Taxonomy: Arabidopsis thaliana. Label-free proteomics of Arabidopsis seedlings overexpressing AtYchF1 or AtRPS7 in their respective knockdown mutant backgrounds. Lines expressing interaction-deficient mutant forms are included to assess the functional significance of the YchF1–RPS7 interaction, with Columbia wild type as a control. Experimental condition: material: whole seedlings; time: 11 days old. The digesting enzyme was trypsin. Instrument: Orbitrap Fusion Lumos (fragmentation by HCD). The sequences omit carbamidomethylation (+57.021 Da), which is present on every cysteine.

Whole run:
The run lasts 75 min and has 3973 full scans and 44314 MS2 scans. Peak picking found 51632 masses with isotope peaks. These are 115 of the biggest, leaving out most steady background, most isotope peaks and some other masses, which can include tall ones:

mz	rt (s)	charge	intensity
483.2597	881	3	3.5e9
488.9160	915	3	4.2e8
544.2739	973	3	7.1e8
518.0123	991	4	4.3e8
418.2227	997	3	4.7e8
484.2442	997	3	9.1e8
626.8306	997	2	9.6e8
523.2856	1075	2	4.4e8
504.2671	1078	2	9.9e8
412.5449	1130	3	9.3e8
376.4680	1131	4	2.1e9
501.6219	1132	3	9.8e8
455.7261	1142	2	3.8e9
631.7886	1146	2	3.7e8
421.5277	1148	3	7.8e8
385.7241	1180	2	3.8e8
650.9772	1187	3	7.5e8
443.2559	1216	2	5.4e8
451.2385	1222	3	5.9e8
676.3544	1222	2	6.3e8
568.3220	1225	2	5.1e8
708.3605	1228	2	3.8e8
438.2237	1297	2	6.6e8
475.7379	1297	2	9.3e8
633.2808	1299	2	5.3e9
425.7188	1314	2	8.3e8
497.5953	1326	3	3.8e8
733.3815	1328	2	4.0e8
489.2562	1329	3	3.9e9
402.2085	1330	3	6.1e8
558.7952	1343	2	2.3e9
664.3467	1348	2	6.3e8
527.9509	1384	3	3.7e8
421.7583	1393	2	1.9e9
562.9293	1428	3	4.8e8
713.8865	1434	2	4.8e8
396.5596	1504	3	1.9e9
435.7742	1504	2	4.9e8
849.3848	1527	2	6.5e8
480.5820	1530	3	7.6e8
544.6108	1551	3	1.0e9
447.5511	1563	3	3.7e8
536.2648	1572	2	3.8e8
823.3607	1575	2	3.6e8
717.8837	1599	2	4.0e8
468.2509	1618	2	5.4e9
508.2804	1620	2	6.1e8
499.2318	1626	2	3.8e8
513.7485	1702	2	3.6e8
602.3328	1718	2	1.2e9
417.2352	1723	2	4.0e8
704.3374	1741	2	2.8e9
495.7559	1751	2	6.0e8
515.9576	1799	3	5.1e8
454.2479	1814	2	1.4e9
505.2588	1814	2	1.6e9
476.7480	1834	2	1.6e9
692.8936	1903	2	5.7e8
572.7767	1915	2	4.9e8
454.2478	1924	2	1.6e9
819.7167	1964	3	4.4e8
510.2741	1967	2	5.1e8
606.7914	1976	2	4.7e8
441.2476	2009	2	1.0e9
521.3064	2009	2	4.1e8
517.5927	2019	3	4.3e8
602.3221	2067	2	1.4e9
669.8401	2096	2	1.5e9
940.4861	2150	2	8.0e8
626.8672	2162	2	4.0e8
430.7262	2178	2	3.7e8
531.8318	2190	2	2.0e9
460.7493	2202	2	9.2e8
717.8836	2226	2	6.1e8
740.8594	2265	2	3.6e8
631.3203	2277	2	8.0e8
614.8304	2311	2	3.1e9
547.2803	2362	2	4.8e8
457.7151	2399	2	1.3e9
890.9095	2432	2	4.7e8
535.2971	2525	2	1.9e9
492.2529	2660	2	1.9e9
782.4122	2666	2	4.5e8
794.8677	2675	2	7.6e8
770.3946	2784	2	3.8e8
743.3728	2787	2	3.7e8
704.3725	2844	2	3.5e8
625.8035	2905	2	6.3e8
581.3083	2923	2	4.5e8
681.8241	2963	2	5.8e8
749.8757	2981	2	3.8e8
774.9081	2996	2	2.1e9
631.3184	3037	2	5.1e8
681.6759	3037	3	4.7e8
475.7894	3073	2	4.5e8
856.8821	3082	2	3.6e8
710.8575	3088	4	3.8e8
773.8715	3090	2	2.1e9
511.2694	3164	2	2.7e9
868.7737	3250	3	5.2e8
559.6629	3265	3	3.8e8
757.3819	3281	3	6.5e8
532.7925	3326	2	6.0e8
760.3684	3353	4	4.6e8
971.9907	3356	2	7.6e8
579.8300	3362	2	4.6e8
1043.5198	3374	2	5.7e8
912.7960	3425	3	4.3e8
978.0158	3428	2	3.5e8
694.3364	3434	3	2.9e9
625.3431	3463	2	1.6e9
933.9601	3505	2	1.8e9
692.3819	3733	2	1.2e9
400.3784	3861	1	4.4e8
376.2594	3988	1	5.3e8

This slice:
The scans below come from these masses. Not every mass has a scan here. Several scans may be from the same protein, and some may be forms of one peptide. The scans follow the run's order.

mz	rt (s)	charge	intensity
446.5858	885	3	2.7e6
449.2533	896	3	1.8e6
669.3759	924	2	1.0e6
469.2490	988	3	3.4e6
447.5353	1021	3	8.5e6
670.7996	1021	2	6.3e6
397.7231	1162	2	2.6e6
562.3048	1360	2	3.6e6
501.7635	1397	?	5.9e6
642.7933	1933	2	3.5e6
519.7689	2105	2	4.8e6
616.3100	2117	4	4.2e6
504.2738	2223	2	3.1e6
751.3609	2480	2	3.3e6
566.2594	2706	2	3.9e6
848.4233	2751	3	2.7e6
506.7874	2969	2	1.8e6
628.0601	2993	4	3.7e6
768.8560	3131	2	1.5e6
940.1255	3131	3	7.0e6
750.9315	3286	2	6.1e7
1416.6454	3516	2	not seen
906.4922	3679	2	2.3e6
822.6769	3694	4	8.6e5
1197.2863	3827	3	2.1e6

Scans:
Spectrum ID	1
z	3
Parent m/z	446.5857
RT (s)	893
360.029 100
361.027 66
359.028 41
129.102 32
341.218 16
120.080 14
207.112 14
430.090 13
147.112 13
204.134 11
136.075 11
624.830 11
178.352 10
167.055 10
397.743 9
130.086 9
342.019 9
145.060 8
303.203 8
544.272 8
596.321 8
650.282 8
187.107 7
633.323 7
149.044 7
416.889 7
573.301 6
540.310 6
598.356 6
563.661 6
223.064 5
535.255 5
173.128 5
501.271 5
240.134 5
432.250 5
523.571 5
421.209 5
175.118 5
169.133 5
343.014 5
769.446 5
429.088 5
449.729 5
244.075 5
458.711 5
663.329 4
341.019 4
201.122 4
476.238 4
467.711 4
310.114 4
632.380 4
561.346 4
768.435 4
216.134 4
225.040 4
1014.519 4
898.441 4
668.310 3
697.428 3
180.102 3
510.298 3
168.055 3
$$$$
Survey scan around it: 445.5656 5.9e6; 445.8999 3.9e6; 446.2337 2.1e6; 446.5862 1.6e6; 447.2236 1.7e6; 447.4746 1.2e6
Peak identities: 147.11 = y1, 341.22 = y3, 598.36 = y5, 697.43 = y6, 397.74 = y7++, 540.31 = y10++, 544.27 = b5, 596.32 = b11++, 129.10 = y1-H2O, 130.09 = y1-NH3
Top hit: [+43.0058]-SKVDAPVEKPPK
Probability correct: 0.25
Competing matches: SK[+43.0058]VDAPVEKPPK [0.10]
Localization is not certain.
From: Large ribosomal subunit protein eL6y (RPL6B, Q9C9C6) (or a close relative), if the peptide is right

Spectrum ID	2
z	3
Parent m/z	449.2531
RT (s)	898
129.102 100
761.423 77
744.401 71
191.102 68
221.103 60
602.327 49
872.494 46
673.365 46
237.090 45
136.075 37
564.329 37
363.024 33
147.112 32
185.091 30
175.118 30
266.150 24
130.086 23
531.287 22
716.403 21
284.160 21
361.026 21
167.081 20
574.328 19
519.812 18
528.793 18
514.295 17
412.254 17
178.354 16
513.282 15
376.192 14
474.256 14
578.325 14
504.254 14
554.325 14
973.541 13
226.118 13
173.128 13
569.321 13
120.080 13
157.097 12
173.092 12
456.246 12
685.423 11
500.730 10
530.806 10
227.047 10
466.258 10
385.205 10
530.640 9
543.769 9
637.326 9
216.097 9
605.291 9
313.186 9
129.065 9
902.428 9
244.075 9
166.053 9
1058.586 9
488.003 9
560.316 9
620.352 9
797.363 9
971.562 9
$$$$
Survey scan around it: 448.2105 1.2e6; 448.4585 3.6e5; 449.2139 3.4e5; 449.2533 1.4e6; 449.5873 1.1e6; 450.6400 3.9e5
Peak identities: 191.10 = y2, 474.26 = y5, 531.29 = b5, 266.15 = b5++, 602.33 = b6, 673.37 = b7, 744.40 = b8, 872.49 = b9, 528.79 = b11++, 578.33 = b12++, 173.09 = y2-H2O, 456.25 = y5-H2O, 513.28 = b5-H2O, 569.32 = b12-H2O++, 574.33 = a6, 716.40 = a8, 284.16 = internal PSV, 313.19 = internal KPS, 385.21 = internal PSVT, 412.25 = internal KPSV
Top hit: SRLSSAAAKPSVTA
Probability correct: 0.99
From: Small ribosomal subunit protein eS6z (RPS6A, O48549)

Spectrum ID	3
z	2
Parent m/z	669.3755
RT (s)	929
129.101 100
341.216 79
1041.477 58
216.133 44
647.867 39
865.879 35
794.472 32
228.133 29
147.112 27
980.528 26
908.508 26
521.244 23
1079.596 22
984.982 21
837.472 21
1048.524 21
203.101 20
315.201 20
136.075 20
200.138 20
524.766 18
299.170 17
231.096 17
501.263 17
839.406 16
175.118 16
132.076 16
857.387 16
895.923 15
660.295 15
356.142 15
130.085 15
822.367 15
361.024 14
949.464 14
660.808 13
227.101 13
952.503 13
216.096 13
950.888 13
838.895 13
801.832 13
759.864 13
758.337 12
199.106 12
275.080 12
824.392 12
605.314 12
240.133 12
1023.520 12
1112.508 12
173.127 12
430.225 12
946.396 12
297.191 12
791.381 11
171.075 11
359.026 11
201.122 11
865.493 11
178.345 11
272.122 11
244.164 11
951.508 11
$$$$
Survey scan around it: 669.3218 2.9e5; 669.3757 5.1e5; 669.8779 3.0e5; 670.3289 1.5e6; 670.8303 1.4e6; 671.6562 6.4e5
Peak identities: 147.11 = y1, 244.16 = y2, 341.22 = y3, 837.47 = y7, 908.51 = y8, 216.13 = b2, 315.20 = b3, 430.23 = b4, 501.26 = b5, 129.10 = y1-H2O, 130.09 = y1-NH3, 199.11 = b2-NH3, 297.19 = b3-H2O
Top hit: SKVDAPVEK[+43.0058]PPK
Probability correct: 0.85
From: Large ribosomal subunit protein eL6y (RPL6B, Q9C9C6) (or a close relative)

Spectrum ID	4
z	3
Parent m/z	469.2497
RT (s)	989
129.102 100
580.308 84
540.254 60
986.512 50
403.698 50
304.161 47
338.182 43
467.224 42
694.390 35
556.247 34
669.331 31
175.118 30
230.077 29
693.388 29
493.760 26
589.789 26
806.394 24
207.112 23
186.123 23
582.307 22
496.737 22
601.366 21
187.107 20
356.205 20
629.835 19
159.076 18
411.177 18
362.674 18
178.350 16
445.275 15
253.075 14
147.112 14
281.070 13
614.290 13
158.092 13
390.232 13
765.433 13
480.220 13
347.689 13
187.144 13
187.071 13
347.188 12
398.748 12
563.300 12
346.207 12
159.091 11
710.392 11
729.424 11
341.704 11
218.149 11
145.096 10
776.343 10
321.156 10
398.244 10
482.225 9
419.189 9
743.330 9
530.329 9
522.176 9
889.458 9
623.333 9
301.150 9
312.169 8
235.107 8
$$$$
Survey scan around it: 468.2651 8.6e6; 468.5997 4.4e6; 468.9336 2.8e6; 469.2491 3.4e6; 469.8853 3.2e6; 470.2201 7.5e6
Peak identities: 147.11 = y1, 218.15 = y2, 346.21 = y3, 445.28 = y4, 889.46 = y8, 986.51 = y9, 493.76 = y9++, 629.84 = y12++, 235.11 = b2, 129.10 = y1-H2O, 301.15 = b6-NH3++, 207.11 = a2
Top hit: FSGKPTEDVVQAK
Probability correct: 0.90
From: SOUL heme-binding family protein (HBP5, F4K452)
Probable co-eluting peptide: KKNPGNALLEYR (3+), giving 175.12 = y1, 338.18 = y2, 467.22 = y3, 580.31 = y4, 693.39 = y5, 710.39 = b7

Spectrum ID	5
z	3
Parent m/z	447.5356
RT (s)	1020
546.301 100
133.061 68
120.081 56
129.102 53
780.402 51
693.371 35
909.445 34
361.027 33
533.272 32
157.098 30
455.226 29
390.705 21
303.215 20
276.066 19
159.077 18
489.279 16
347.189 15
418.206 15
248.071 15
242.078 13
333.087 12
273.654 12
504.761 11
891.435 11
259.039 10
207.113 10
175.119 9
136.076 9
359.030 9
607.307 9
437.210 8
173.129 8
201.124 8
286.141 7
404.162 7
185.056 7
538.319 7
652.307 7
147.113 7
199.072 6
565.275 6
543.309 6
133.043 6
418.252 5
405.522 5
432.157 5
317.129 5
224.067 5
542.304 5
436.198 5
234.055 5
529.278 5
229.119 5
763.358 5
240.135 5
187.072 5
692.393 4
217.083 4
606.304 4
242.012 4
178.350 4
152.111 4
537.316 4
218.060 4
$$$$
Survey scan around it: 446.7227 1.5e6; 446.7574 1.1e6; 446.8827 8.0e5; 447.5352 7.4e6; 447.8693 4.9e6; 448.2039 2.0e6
Peak identities: 147.11 = y1, 303.22 = y2, 152.11 = y2++, 489.28 = y4, 546.30 = y5, 273.65 = y5++, 693.37 = y6, 347.19 = y6++, 780.40 = y7, 390.71 = y7++, 909.45 = y8, 455.23 = y8++, 504.76 = y9++, 533.27 = y10++, 276.07 = b2, 333.09 = b3, 432.16 = b4, 129.10 = y1-H2O, 529.28 = y5-NH3, 891.44 = y8-H2O, 248.07 = a2, 404.16 = a4, 157.10 = internal GV, 159.08 = internal AD-CO, 187.07 = internal AD, 199.07 = internal ES-H2O, 201.12 = internal VE-CO, 217.08 = internal ES, 218.06 = internal CG, 229.12 = internal VE, 286.14 = internal GVE, 317.13 = internal CGV, 120.08 = Imm-F, 133.04 = Imm-C(cam)
Top hit: DCGVESFGADRK
Probability correct: 0.99
From: Pyruvate dehydrogenase E1 component subunit alpha-2, mitochondrial (IAR4, Q8H1Y0)

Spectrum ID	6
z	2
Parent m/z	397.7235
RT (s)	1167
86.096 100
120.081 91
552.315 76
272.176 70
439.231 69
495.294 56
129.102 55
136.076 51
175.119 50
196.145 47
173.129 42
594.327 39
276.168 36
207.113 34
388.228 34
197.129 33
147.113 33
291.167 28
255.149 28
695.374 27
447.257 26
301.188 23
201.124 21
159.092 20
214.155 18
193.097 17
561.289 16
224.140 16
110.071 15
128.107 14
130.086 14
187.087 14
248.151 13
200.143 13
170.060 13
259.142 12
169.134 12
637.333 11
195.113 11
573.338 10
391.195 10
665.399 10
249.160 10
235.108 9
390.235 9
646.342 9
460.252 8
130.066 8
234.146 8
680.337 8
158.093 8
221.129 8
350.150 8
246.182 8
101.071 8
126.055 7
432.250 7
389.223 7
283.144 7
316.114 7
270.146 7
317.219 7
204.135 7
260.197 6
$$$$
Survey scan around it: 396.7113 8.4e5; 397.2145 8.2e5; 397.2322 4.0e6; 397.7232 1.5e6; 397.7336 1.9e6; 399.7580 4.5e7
Peak identities: 147.11 = y1, 234.15 = y2, 291.17 = y3, 390.24 = y4, 447.26 = y5, 594.33 = y6, 695.37 = y7, 201.12 = b2, 129.10 = y1-H2O, 130.09 = y1-NH3, 173.13 = a2, 120.08 = Imm-F
Top hit: VTFGVGSK
Probability correct: 0.99
From: Vicilin-like seed storage protein At3g22640 (PAP85, Q9LUJ7)

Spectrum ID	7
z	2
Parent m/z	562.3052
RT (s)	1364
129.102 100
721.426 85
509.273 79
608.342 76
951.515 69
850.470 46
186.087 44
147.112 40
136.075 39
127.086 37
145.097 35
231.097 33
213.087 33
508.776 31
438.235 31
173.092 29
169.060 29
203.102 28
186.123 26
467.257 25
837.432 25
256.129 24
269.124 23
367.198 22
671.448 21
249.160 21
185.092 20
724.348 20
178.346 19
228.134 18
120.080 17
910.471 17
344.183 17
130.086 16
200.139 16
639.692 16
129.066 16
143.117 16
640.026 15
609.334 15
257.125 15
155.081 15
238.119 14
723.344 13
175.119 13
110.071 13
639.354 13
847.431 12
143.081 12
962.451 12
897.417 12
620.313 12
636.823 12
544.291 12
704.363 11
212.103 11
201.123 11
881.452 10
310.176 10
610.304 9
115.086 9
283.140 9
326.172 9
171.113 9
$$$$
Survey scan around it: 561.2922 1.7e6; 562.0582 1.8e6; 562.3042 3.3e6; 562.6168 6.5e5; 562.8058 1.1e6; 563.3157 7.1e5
Peak identities: 147.11 = y1, 310.18 = y2, 367.20 = y3, 438.24 = y4, 509.27 = y5, 608.34 = y6, 721.43 = y7, 850.47 = y8, 951.52 = y9, 173.09 = b2, 129.10 = y1-H2O, 130.09 = y1-NH3, 467.26 = y9-H2O++, 155.08 = b2-H2O, 256.13 = b3-H2O, 145.10 = a2, 115.09 = internal AA-CO, 129.07 = internal AG, 143.08 = internal AA, 143.12 = internal VA-CO, 171.11 = internal VA, 185.09 = internal TT-H2O, 203.10 = internal TT, 213.09 = internal TE-H2O, 231.10 = internal TE, 326.17 = internal TEL-H2O, 344.18 = internal TEL, 136.08 = Imm-Y
Top hit: ATTELVAAGYK
Probability correct: 0.99
From: Thiosulfate sulfurtransferase 18 (STR18, Q9FKW8)

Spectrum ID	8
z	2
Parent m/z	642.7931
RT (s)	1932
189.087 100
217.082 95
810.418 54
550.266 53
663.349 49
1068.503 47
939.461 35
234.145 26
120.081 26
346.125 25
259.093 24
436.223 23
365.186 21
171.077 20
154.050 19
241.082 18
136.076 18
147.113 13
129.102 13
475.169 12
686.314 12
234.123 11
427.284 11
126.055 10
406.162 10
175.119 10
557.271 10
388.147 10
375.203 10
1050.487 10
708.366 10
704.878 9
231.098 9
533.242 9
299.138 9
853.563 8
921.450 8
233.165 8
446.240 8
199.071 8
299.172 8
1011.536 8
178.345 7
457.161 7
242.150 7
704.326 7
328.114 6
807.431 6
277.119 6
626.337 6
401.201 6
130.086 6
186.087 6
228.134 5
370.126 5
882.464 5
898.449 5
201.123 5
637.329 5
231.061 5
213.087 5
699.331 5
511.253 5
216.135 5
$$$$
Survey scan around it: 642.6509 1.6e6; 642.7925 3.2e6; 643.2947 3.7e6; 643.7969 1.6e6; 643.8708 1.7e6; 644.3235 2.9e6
Peak identities: 147.11 = y1, 234.15 = y2, 365.19 = y3, 436.22 = y4, 550.27 = y5, 663.35 = y6, 810.42 = y7, 939.46 = y8, 1068.50 = y9, 217.08 = b2, 346.13 = b3, 475.17 = b4, 129.10 = y1-H2O, 130.09 = y1-NH3, 216.14 = y2-H2O, 533.24 = y5-NH3, 921.45 = y8-H2O, 1050.49 = y9-H2O, 199.07 = b2-H2O, 328.11 = b3-H2O, 457.16 = b4-H2O, 189.09 = a2, 186.09 = internal NA, 228.13 = internal IN, 231.10 = internal EE-CO, 241.08 = internal EE-H2O, 259.09 = internal EE, 277.12 = internal EF, 299.17 = internal INA, 375.20 = internal FIN, 388.15 = internal EEF-H2O, 406.16 = internal EEF, 446.24 = internal FINA, 120.08 = Imm-F
Top hit: SEEEFINAMSK
Probability correct: 0.99
From: Thioredoxin O1, mitochondrial (At2g35010, O64764)

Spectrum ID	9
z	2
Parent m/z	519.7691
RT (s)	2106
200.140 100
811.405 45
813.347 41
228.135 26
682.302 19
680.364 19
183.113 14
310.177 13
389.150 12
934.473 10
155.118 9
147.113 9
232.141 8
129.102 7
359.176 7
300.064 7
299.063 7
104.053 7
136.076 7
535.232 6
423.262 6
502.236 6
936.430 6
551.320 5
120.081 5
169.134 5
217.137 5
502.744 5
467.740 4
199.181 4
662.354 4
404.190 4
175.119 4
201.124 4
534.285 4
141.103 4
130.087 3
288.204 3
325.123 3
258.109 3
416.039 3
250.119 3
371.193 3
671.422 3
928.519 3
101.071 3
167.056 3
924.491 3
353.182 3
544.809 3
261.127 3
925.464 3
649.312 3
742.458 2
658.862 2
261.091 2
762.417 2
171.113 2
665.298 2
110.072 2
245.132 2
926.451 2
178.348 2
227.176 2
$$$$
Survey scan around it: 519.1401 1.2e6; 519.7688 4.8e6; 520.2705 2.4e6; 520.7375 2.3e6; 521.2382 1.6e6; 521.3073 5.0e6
Peak identities: 147.11 = y1, 310.18 = y2, 423.26 = y3, 551.32 = y4, 680.36 = y5, 811.41 = y6, 924.49 = y7, 228.14 = b2, 359.18 = b3, 129.10 = y1-H2O, 130.09 = y1-NH3, 662.35 = y5-H2O, 200.14 = a2, 217.14 = internal LM-CO, 245.13 = internal LM, 258.11 = internal EQ, 261.09 = internal ME, 353.18 = internal EQL-H2O, 371.19 = internal EQL, 389.15 = internal MEQ, 502.24 = internal LMEQ, 101.07 = Imm-Q, 104.05 = Imm-M, 136.08 = Imm-Y
Top hit: NLMEQLYK
Probability correct: 0.99
From: Thioredoxin O1, mitochondrial (At2g35010, O64764)

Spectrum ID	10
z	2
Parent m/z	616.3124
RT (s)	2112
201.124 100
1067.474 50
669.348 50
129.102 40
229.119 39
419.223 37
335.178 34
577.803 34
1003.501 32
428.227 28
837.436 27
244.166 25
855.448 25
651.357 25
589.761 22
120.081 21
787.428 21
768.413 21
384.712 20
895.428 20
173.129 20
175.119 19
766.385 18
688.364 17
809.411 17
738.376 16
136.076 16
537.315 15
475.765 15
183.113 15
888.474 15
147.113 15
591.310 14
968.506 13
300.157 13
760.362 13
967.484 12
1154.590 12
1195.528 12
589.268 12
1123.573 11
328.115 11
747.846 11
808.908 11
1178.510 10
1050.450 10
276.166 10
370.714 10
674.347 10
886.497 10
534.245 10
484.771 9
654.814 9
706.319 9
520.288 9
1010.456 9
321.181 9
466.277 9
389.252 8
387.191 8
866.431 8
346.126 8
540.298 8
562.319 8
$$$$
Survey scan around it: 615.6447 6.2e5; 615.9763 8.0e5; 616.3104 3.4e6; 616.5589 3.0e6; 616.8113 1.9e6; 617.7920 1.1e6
Peak identities: 175.12 = y1, 674.35 = y5, 787.43 = y6, 886.50 = y7, 346.13 = b3, 328.12 = b3-H2O
Top hit: DTEVLEQIER
Probability correct: 0.75
From: Ypt/Rab-GAP domain of gyp1p superfamily protein (At4g13730, Q9SVN9), if the peptide is right

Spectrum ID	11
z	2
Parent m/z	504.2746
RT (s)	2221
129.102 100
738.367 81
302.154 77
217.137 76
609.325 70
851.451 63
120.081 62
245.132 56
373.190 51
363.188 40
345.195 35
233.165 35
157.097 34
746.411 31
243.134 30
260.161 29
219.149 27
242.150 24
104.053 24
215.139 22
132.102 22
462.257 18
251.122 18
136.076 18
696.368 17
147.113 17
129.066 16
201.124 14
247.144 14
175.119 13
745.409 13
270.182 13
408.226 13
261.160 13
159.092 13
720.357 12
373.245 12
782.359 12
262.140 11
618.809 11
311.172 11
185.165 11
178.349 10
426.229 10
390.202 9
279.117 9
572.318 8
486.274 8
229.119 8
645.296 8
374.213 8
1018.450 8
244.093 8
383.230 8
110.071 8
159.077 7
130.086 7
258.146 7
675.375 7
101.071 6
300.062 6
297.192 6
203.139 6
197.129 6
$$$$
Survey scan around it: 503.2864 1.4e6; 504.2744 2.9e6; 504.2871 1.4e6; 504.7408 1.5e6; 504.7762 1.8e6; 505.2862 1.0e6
Peak identities: 147.11 = y1, 262.14 = y2, 363.19 = y3, 462.26 = y4, 609.33 = y5, 738.37 = y6, 851.45 = y7, 426.23 = y7++, 157.10 = b2, 270.18 = b3, 746.41 = b7, 130.09 = y1-NH3, 720.36 = y6-H2O, 129.10 = a2, 390.20 = internal IEF, 120.08 = Imm-F
Top hit: GVIEFVTDK
Probability correct: 0.99
From: Vicilin-like seed storage protein At3g22640 (PAP85, Q9LUJ7)

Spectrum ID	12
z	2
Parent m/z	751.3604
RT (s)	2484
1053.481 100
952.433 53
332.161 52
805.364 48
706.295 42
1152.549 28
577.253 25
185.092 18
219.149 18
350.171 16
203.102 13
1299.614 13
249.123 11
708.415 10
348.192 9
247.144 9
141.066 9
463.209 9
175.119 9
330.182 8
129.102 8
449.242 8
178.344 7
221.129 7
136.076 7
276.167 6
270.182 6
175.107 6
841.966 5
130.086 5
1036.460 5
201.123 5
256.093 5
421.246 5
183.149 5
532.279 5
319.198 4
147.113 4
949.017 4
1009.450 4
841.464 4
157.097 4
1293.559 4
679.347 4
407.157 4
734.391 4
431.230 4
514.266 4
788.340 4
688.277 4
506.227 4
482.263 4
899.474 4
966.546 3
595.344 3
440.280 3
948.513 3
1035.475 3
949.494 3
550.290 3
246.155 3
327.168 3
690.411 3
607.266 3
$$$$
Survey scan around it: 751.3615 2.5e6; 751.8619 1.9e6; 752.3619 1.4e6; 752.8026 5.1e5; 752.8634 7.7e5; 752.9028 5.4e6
Peak identities: 175.12 = y1, 246.16 = y2, 463.21 = y4, 577.25 = y5, 706.30 = y6, 805.36 = y7, 952.43 = y8, 1053.48 = y9, 1152.55 = y10, 1299.61 = y11, 203.10 = b2, 350.17 = b3, 449.24 = b4, 550.29 = b5, 788.34 = y7-NH3, 1035.48 = y9-H2O, 1036.46 = y9-NH3, 185.09 = b2-H2O, 332.16 = b3-H2O, 431.23 = b4-H2O, 532.28 = b5-H2O, 679.35 = b6-H2O, 175.11 = a2, 421.25 = a4, 201.12 = internal VT, 219.15 = internal FV-CO, 221.13 = internal TF-CO, 247.14 = internal FV, 249.12 = internal TF, 330.18 = internal TFV-H2O, 348.19 = internal TFV
Top hit: TTFVTFVENGCAR
Probability correct: 0.99
From: Vicilin-like seed storage protein At3g22640 (PAP85, Q9LUJ7)

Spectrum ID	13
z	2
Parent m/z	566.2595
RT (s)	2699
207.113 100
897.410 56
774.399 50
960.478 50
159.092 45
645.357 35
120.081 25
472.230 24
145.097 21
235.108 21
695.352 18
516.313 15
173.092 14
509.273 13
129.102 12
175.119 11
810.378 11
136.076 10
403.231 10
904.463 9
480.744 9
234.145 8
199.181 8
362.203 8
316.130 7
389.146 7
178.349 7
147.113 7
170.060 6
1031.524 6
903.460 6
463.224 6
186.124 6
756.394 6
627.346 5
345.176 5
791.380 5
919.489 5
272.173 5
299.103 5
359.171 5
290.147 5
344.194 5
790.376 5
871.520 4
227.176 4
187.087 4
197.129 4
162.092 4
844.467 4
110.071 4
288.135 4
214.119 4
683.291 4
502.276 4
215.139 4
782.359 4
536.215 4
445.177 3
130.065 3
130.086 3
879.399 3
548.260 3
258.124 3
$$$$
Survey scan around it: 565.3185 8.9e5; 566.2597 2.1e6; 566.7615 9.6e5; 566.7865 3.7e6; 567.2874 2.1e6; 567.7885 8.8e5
Peak identities: 147.11 = y1, 234.15 = y2, 362.20 = y3, 509.27 = y4, 695.35 = y5, 810.38 = y6, 897.41 = y7, 235.11 = b2, 129.10 = y1-H2O, 130.09 = y1-NH3, 344.19 = y3-H2O, 345.18 = y3-NH3, 879.40 = y7-H2O, 207.11 = a2, 389.15 = internal SDW, 536.22 = internal FSDW, 120.08 = Imm-F, 159.09 = Imm-W
Top hit: SFSDWFQSK
Probability correct: 0.99
From: Vicilin-like seed storage protein At3g22640 (PAP85, Q9LUJ7)
Probable co-eluting peptide: TAWEELIDR (2+), giving 173.09 = b2, 175.12 = y1, 290.15 = y2, 359.17 = b3, 403.23 = y3, 516.31 = y4, 645.36 = y5, 774.40 = y6, 960.48 = y7, 1031.52 = y8

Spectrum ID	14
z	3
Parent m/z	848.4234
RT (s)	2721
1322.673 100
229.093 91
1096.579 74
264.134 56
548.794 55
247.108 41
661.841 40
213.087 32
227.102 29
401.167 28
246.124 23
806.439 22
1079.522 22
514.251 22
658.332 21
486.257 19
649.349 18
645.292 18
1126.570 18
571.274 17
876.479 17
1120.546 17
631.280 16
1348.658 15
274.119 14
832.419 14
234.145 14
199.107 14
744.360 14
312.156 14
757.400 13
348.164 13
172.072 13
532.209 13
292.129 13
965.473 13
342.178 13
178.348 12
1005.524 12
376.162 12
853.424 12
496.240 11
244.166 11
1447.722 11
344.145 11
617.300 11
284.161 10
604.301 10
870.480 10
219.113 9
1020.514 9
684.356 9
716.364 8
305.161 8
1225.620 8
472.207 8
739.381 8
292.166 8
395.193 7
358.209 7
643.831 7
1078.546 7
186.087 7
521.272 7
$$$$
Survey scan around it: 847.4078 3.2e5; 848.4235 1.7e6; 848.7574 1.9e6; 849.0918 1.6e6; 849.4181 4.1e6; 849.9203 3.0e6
Peak identities: 234.15 = y2, 649.35 = y6, 876.48 = y9, 1005.52 = y10, 1120.55 = y11, 1348.66 = y13, 1447.72 = y14, 1126.57 = y21++, 292.13 = b2, 274.12 = b2-H2O, 264.13 = a2
Top hit: QYPDVTTYKVDIDEGGISNTISK
Probability correct: 0.90
From: Thioredoxin O1, mitochondrial (At2g35010, O64764)

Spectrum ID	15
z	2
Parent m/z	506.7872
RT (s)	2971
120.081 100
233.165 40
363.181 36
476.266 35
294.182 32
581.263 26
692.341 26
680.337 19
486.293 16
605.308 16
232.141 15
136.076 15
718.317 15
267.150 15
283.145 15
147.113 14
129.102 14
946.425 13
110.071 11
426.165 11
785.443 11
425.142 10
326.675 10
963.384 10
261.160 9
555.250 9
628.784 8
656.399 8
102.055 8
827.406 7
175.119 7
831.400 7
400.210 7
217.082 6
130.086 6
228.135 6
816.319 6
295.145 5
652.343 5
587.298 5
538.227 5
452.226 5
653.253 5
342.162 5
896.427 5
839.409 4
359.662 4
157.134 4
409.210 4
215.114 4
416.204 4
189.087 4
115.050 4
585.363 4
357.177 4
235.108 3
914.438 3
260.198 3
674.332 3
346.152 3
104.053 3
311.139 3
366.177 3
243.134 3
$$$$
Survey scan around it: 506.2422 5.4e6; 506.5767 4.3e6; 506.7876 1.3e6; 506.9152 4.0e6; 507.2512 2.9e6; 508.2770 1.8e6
Peak identities: 147.11 = y1, 260.20 = y2, 486.29 = y4, 585.36 = y5, 656.40 = y6, 785.44 = y7, 115.05 = b1, 228.14 = b2, 357.18 = b3, 129.10 = y1-H2O, 130.09 = y1-NH3, 102.06 = Imm-E
Top hit: [+43.0058]-AIEAVPELK
Probability correct: 0.40
From: Large ribosomal subunit protein eL6y (RPL6B, Q9C9C6) (or a close relative), if the peptide is right

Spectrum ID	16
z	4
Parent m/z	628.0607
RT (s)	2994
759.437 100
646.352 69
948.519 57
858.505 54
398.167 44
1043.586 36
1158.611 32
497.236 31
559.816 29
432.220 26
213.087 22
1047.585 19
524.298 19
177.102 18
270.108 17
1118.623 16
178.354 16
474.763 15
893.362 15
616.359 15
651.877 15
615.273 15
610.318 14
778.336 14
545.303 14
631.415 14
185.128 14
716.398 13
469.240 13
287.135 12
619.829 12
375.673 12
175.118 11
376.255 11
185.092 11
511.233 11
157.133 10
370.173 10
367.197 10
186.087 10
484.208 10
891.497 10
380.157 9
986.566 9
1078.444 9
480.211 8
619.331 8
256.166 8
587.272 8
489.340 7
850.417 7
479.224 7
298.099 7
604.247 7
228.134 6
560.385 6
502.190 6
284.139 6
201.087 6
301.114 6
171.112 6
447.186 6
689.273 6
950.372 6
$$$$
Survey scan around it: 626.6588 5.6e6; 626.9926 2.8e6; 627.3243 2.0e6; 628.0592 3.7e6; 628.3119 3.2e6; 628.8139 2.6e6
Peak identities: 376.26 = y3, 489.34 = y4, 631.42 = y6, 891.50 = y8, 948.52 = y9, 474.76 = y9++, 1047.59 = y10, 524.30 = y10++, 1118.62 = y11, 559.82 = y11++, 616.36 = y12++, 651.88 = y13++, 716.40 = y14++, 502.19 = b4, 615.27 = b5, 778.34 = b6, 893.36 = b7, 447.19 = b7++, 1078.44 = b9, 604.25 = b10++, 177.10 = a2, 228.13 = internal AVG, 256.17 = internal ALA, 301.11 = internal DGQ
Top hit: GFCHLYDGQEALAVGMEAAITKK
Probability correct: 0.99
From: Pyruvate dehydrogenase E1 component subunit alpha-2, mitochondrial (IAR4, Q8H1Y0)

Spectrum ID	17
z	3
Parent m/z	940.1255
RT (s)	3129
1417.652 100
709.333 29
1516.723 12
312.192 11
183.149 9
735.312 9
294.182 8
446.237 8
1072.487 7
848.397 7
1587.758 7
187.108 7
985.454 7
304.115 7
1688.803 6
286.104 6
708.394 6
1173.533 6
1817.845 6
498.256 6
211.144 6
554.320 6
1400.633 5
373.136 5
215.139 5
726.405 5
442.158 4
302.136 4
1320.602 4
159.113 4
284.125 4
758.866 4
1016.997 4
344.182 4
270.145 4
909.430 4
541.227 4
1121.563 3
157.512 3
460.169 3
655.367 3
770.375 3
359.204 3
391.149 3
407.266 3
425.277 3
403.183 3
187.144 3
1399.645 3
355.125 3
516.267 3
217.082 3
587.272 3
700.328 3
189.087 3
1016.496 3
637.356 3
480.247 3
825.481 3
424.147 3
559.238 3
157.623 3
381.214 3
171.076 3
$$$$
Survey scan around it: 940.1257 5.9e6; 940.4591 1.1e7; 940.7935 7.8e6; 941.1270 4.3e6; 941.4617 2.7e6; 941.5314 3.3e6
Peak identities: 359.20 = y3, 446.24 = y4, 735.31 = y6, 848.40 = y7, 985.45 = y8, 1072.49 = y9, 1173.53 = y10, 587.27 = y10++, 1320.60 = y11, 1417.65 = y12, 709.33 = y12++, 1516.72 = y13, 758.87 = y13++, 1587.76 = y14, 1688.80 = y15, 1817.85 = y16, 909.43 = y16++, 1016.50 = y18++, 1121.56 = y20++, 187.11 = b2, 403.18 = b4, 1399.65 = y12-H2O, 1400.63 = y12-NH3, 700.33 = y12-H2O++, 270.15 = b3-H2O, 559.24 = b6-H2O, 159.11 = a2, 171.08 = internal ST-H2O, 183.15 = internal PI-CO, 187.14 = internal IT-CO, 189.09 = internal ST, 211.14 = internal PI, 215.14 = internal IT, 217.08 = internal TD, 284.13 = internal ETA-H2O, 286.10 = internal STD-H2O, 294.18 = internal PIT-H2O, 302.14 = internal ETA, 304.12 = internal STD, 312.19 = internal PIT, 344.18 = internal TIE, 391.15 = internal STDS, 425.28 = internal PITI, 554.32 = internal PITIE, 655.37 = internal PITIET, 1017.00 = y18++ iso1
Top hit: VSTDSSPITIETAVPFTSHLCESPSR
Probability correct: 0.99
From: Pyruvate dehydrogenase E1 component subunit alpha-2, mitochondrial (IAR4, Q8H1Y0)

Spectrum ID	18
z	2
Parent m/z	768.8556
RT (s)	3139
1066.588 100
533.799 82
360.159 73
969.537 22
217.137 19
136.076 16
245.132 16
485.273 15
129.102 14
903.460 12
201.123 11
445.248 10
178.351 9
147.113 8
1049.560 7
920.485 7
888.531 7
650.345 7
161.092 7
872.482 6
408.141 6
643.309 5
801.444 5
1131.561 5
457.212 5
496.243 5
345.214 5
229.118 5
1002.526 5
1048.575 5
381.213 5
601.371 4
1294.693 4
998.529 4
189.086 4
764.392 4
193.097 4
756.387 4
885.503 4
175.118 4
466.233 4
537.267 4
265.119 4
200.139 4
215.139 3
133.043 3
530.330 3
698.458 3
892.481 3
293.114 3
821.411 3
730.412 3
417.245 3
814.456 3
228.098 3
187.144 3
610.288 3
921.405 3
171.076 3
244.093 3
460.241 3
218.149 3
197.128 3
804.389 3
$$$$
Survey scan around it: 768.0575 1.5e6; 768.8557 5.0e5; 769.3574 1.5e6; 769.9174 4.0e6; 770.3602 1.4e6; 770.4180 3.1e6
Peak identities: 147.11 = y1, 218.15 = y2, 381.21 = y3, 496.24 = y4, 643.31 = y5, 756.39 = y6, 903.46 = y7, 1002.53 = y8, 1131.56 = y9, 189.09 = b2, 129.10 = y1-H2O, 200.14 = y2-H2O, 201.12 = y2-NH3, 171.08 = b2-H2O, 228.10 = b3-H2O, 161.09 = a2, 133.04 = Imm-C(cam), 136.08 = Imm-Y
Top hit: TSGCEVFLFDYAK
Probability correct: 0.99
From: WD-40 repeat-containing protein MSI2 (MSI2, O22468)

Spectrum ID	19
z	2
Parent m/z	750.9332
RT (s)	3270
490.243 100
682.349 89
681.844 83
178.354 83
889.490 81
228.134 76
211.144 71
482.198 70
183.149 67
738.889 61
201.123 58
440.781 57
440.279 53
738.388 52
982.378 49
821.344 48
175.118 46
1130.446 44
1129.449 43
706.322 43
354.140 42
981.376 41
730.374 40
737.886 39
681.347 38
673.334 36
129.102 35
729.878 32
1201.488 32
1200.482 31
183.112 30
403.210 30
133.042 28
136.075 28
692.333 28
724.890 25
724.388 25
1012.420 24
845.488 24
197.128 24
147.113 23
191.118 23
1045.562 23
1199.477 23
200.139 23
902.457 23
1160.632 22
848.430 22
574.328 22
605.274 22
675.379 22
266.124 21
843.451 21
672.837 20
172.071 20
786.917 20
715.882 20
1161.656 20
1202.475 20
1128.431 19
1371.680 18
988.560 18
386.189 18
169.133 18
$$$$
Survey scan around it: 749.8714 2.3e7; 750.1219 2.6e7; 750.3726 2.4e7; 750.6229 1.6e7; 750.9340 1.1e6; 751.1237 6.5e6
Peak identities: 147.11 = y1, 889.49 = y7, 988.56 = y8, 228.13 = b2, 129.10 = y1-H2O, 200.14 = a2
Top hit: LNITAVPTLHFFK
Probability correct: 0.90
From: Thioredoxin O1, mitochondrial (At2g35010, O64764)
Probable co-eluting peptide: TDHQPIKEGALGNIPIIAFCDTDSPMR (4+), giving 175.12 = y1, 354.14 = b3, 403.21 = y3, 482.20 = b4, 490.24 = y4, 605.27 = y5, 692.33 = b6, 706.32 = y6, 821.34 = y7, 981.38 = y8, 1199.48 = y10

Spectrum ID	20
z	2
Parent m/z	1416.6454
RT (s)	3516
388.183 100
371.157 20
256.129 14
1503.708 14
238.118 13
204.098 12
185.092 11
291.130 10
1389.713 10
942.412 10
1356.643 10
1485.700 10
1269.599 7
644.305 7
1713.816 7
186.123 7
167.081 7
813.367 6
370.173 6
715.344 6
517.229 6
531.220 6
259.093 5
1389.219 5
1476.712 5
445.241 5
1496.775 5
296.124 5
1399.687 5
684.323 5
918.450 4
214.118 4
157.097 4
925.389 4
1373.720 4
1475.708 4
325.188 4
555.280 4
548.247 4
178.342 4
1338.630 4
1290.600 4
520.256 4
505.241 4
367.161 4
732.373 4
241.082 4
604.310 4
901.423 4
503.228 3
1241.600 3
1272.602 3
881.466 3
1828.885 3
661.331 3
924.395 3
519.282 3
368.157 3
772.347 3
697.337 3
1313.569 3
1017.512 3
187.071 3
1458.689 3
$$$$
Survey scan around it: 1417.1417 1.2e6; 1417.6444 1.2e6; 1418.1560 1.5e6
Peak identities: 204.10 = y2, 291.13 = y3, 388.18 = y4, 517.23 = y5, 214.12 = b2, 548.25 = b6, 661.33 = b7, 732.37 = b8, 918.45 = b9, 1017.51 = b10, 1269.60 = b12, 1356.64 = b13, 1503.71 = b14, 1713.82 = b16, 187.07 = y2-NH3, 370.17 = y4-H2O, 371.16 = y4-NH3, 368.16 = b5-NH3, 531.22 = b6-NH3, 644.31 = b7-NH3, 715.34 = b8-NH3, 901.42 = b9-NH3, 1338.63 = b13-H2O, 1485.70 = b14-H2O, 186.12 = a2, 1241.60 = a12, 1475.71 = a14, 157.10 = internal VG, 167.08 = internal PS-H2O, 185.09 = internal PS, 238.12 = internal PSA-H2O, 241.08 = internal EE-H2O, 256.13 = internal PSA, 259.09 = internal EE, 325.19 = internal PIN, 445.24 = internal SFPI, 555.28 = internal PINTE, 684.32 = internal PINTEE, 1476.71 = a14 iso1
Top hit: NVGGGYLAWVDHSFPINTEEEEPSAN
Probability correct: 0.99
From: Thiosulfate sulfurtransferase 18 (STR18, Q9FKW8)

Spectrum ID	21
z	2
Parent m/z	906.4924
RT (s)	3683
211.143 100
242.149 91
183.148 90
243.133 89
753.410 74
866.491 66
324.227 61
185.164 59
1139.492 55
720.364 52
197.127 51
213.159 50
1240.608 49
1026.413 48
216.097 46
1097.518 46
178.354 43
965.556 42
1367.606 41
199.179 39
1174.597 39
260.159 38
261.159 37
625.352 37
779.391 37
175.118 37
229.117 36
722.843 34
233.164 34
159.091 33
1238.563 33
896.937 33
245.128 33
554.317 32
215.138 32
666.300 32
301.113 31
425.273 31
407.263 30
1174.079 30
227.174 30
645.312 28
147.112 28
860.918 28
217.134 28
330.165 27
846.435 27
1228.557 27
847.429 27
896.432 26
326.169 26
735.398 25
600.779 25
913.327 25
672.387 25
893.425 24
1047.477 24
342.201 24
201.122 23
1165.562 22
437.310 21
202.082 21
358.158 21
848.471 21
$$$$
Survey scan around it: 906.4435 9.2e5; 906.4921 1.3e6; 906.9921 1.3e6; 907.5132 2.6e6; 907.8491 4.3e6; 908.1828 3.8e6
Peak identities: 260.16 = y2, 847.43 = y8, 213.16 = b2, 965.56 = b10, 242.15 = y2-H2O, 243.13 = y2-NH3, 330.17 = y3-NH3, 185.16 = a2
Top hit: LVPLLTEAGAIADNSSQL
Probability correct: 0.60
From: Glutaredoxin-C1 (GRXC1, Q8L8T2), if the peptide is right

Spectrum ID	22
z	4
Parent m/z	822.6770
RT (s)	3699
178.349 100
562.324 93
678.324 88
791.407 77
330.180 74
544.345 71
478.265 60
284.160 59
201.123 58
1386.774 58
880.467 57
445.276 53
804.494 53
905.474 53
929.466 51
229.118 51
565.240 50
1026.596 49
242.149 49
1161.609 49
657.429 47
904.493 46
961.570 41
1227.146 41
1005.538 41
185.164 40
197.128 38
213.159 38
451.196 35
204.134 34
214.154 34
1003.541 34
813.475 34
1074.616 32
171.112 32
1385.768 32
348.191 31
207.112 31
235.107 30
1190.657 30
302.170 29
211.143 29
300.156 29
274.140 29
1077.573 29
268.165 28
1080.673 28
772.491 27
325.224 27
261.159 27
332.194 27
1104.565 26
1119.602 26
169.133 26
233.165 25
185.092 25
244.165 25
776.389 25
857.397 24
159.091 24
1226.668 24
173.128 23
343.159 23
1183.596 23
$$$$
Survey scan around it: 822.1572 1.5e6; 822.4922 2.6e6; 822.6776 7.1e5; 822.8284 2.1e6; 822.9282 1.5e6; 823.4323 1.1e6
Peak identities: 204.13 = y2, 332.19 = y3, 445.28 = y4, 544.35 = y5, 657.43 = y6, 804.49 = y7, 1003.54 = y18++, 235.11 = b2, 348.19 = b3, 330.18 = b3-H2O, 207.11 = a2, 300.16 = internal PTT
Top hit: FSLVEMEPTTFFVPHHLDADAVFIVLQGK
Probability correct: 0.90
From: Vicilin-like seed storage protein At3g22640 (PAP85, Q9LUJ7)
Probable co-eluting peptide: TSILGVAPVKIPVALTLLLNSCGK (3+), giving 302.17 = b3, 451.20 = y4, 565.24 = y5, 678.32 = y6, 791.41 = y7, 904.49 = y8, 1005.54 = y9

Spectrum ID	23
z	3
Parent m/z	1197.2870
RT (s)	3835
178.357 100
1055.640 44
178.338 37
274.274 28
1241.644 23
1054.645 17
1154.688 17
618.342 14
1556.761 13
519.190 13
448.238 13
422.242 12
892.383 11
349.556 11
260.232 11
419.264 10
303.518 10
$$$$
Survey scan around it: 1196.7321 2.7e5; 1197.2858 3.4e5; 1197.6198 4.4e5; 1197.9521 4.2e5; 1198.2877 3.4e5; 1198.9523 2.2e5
Peak identities: none made
Top hit: none found

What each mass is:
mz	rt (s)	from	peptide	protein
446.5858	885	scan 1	[+43.0058]-SKVDAPVEKPPK (only a guess)	RPL6B (or a close relative), if the peptide is right
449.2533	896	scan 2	SRLSSAAAKPSVTA	RPS6A
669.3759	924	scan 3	SKVDAPVEK[+43.0058]PPK	RPL6B (or a close relative)
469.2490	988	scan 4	FSGKPTEDVVQAK	HBP5
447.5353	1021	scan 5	DCGVESFGADRK	IAR4
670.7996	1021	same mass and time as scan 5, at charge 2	DCGVESFGADRK	IAR4
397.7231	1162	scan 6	VTFGVGSK	PAP85
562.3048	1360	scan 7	ATTELVAAGYK	STR18
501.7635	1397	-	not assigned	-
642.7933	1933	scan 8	SEEEFINAMSK	At2g35010
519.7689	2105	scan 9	NLMEQLYK	At2g35010
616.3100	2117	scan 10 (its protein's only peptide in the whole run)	DTEVLEQIER (uncertain)	Ypt/Rab-GAP domain of gyp1p superfamily protein (Q9SVN9), if the peptide is right (rests on one peptide)
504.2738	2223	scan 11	GVIEFVTDK	PAP85
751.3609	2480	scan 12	TTFVTFVENGCAR	PAP85
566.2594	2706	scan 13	SFSDWFQSK	PAP85
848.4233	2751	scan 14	QYPDVTTYKVDIDEGGISNTISK	At2g35010
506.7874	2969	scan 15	[+43.0058]-AIEAVPELK (only a guess)	RPL6B (or a close relative), if the peptide is right
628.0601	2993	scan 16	GFCHLYDGQEALAVGMEAAITKK	IAR4
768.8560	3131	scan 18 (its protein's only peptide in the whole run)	TSGCEVFLFDYAK	MSI2 (rests on one peptide)
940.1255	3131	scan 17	VSTDSSPITIETAVPFTSHLCESPSR	IAR4
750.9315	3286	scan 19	LNITAVPTLHFFK	At2g35010
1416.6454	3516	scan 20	NVGGGYLAWVDHSFPINTEEEEPSAN	STR18
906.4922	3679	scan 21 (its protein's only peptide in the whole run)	LVPLLTEAGAIADNSSQL (uncertain)	GRXC1, if the peptide is right (rests on one peptide)
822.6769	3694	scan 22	FSLVEMEPTTFFVPHHLDADAVFIVLQGK	PAP85
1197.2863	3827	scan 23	not assigned	-

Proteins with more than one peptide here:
- Scans 5, 16 and 17: 3 peptides of Pyruvate dehydrogenase E1 component subunit alpha-2, mitochondrial (IAR4, Q8H1Y0). These scans cover residues 29-54, 91-113 and 375-386 of its 393 residues.
- Scans 6, 11, 12, 13 and 22: 5 peptides of Vicilin-like seed storage protein At3g22640 (PAP85, Q9LUJ7). These scans cover residues 70-78, 104-141, 331-343 and 438-445 of its 486 residues.
- Scans 7 and 20: 2 peptides of Thiosulfate sulfurtransferase 18 (STR18, Q9FKW8). These scans cover residues 97-107 and 111-136 of its 136 residues.
- Scans 8, 9, 14 and 19: 4 peptides of Thioredoxin O1, mitochondrial (At2g35010, O64764). These scans cover residues 91-101, 134-169 and 187-194 of its 194 residues.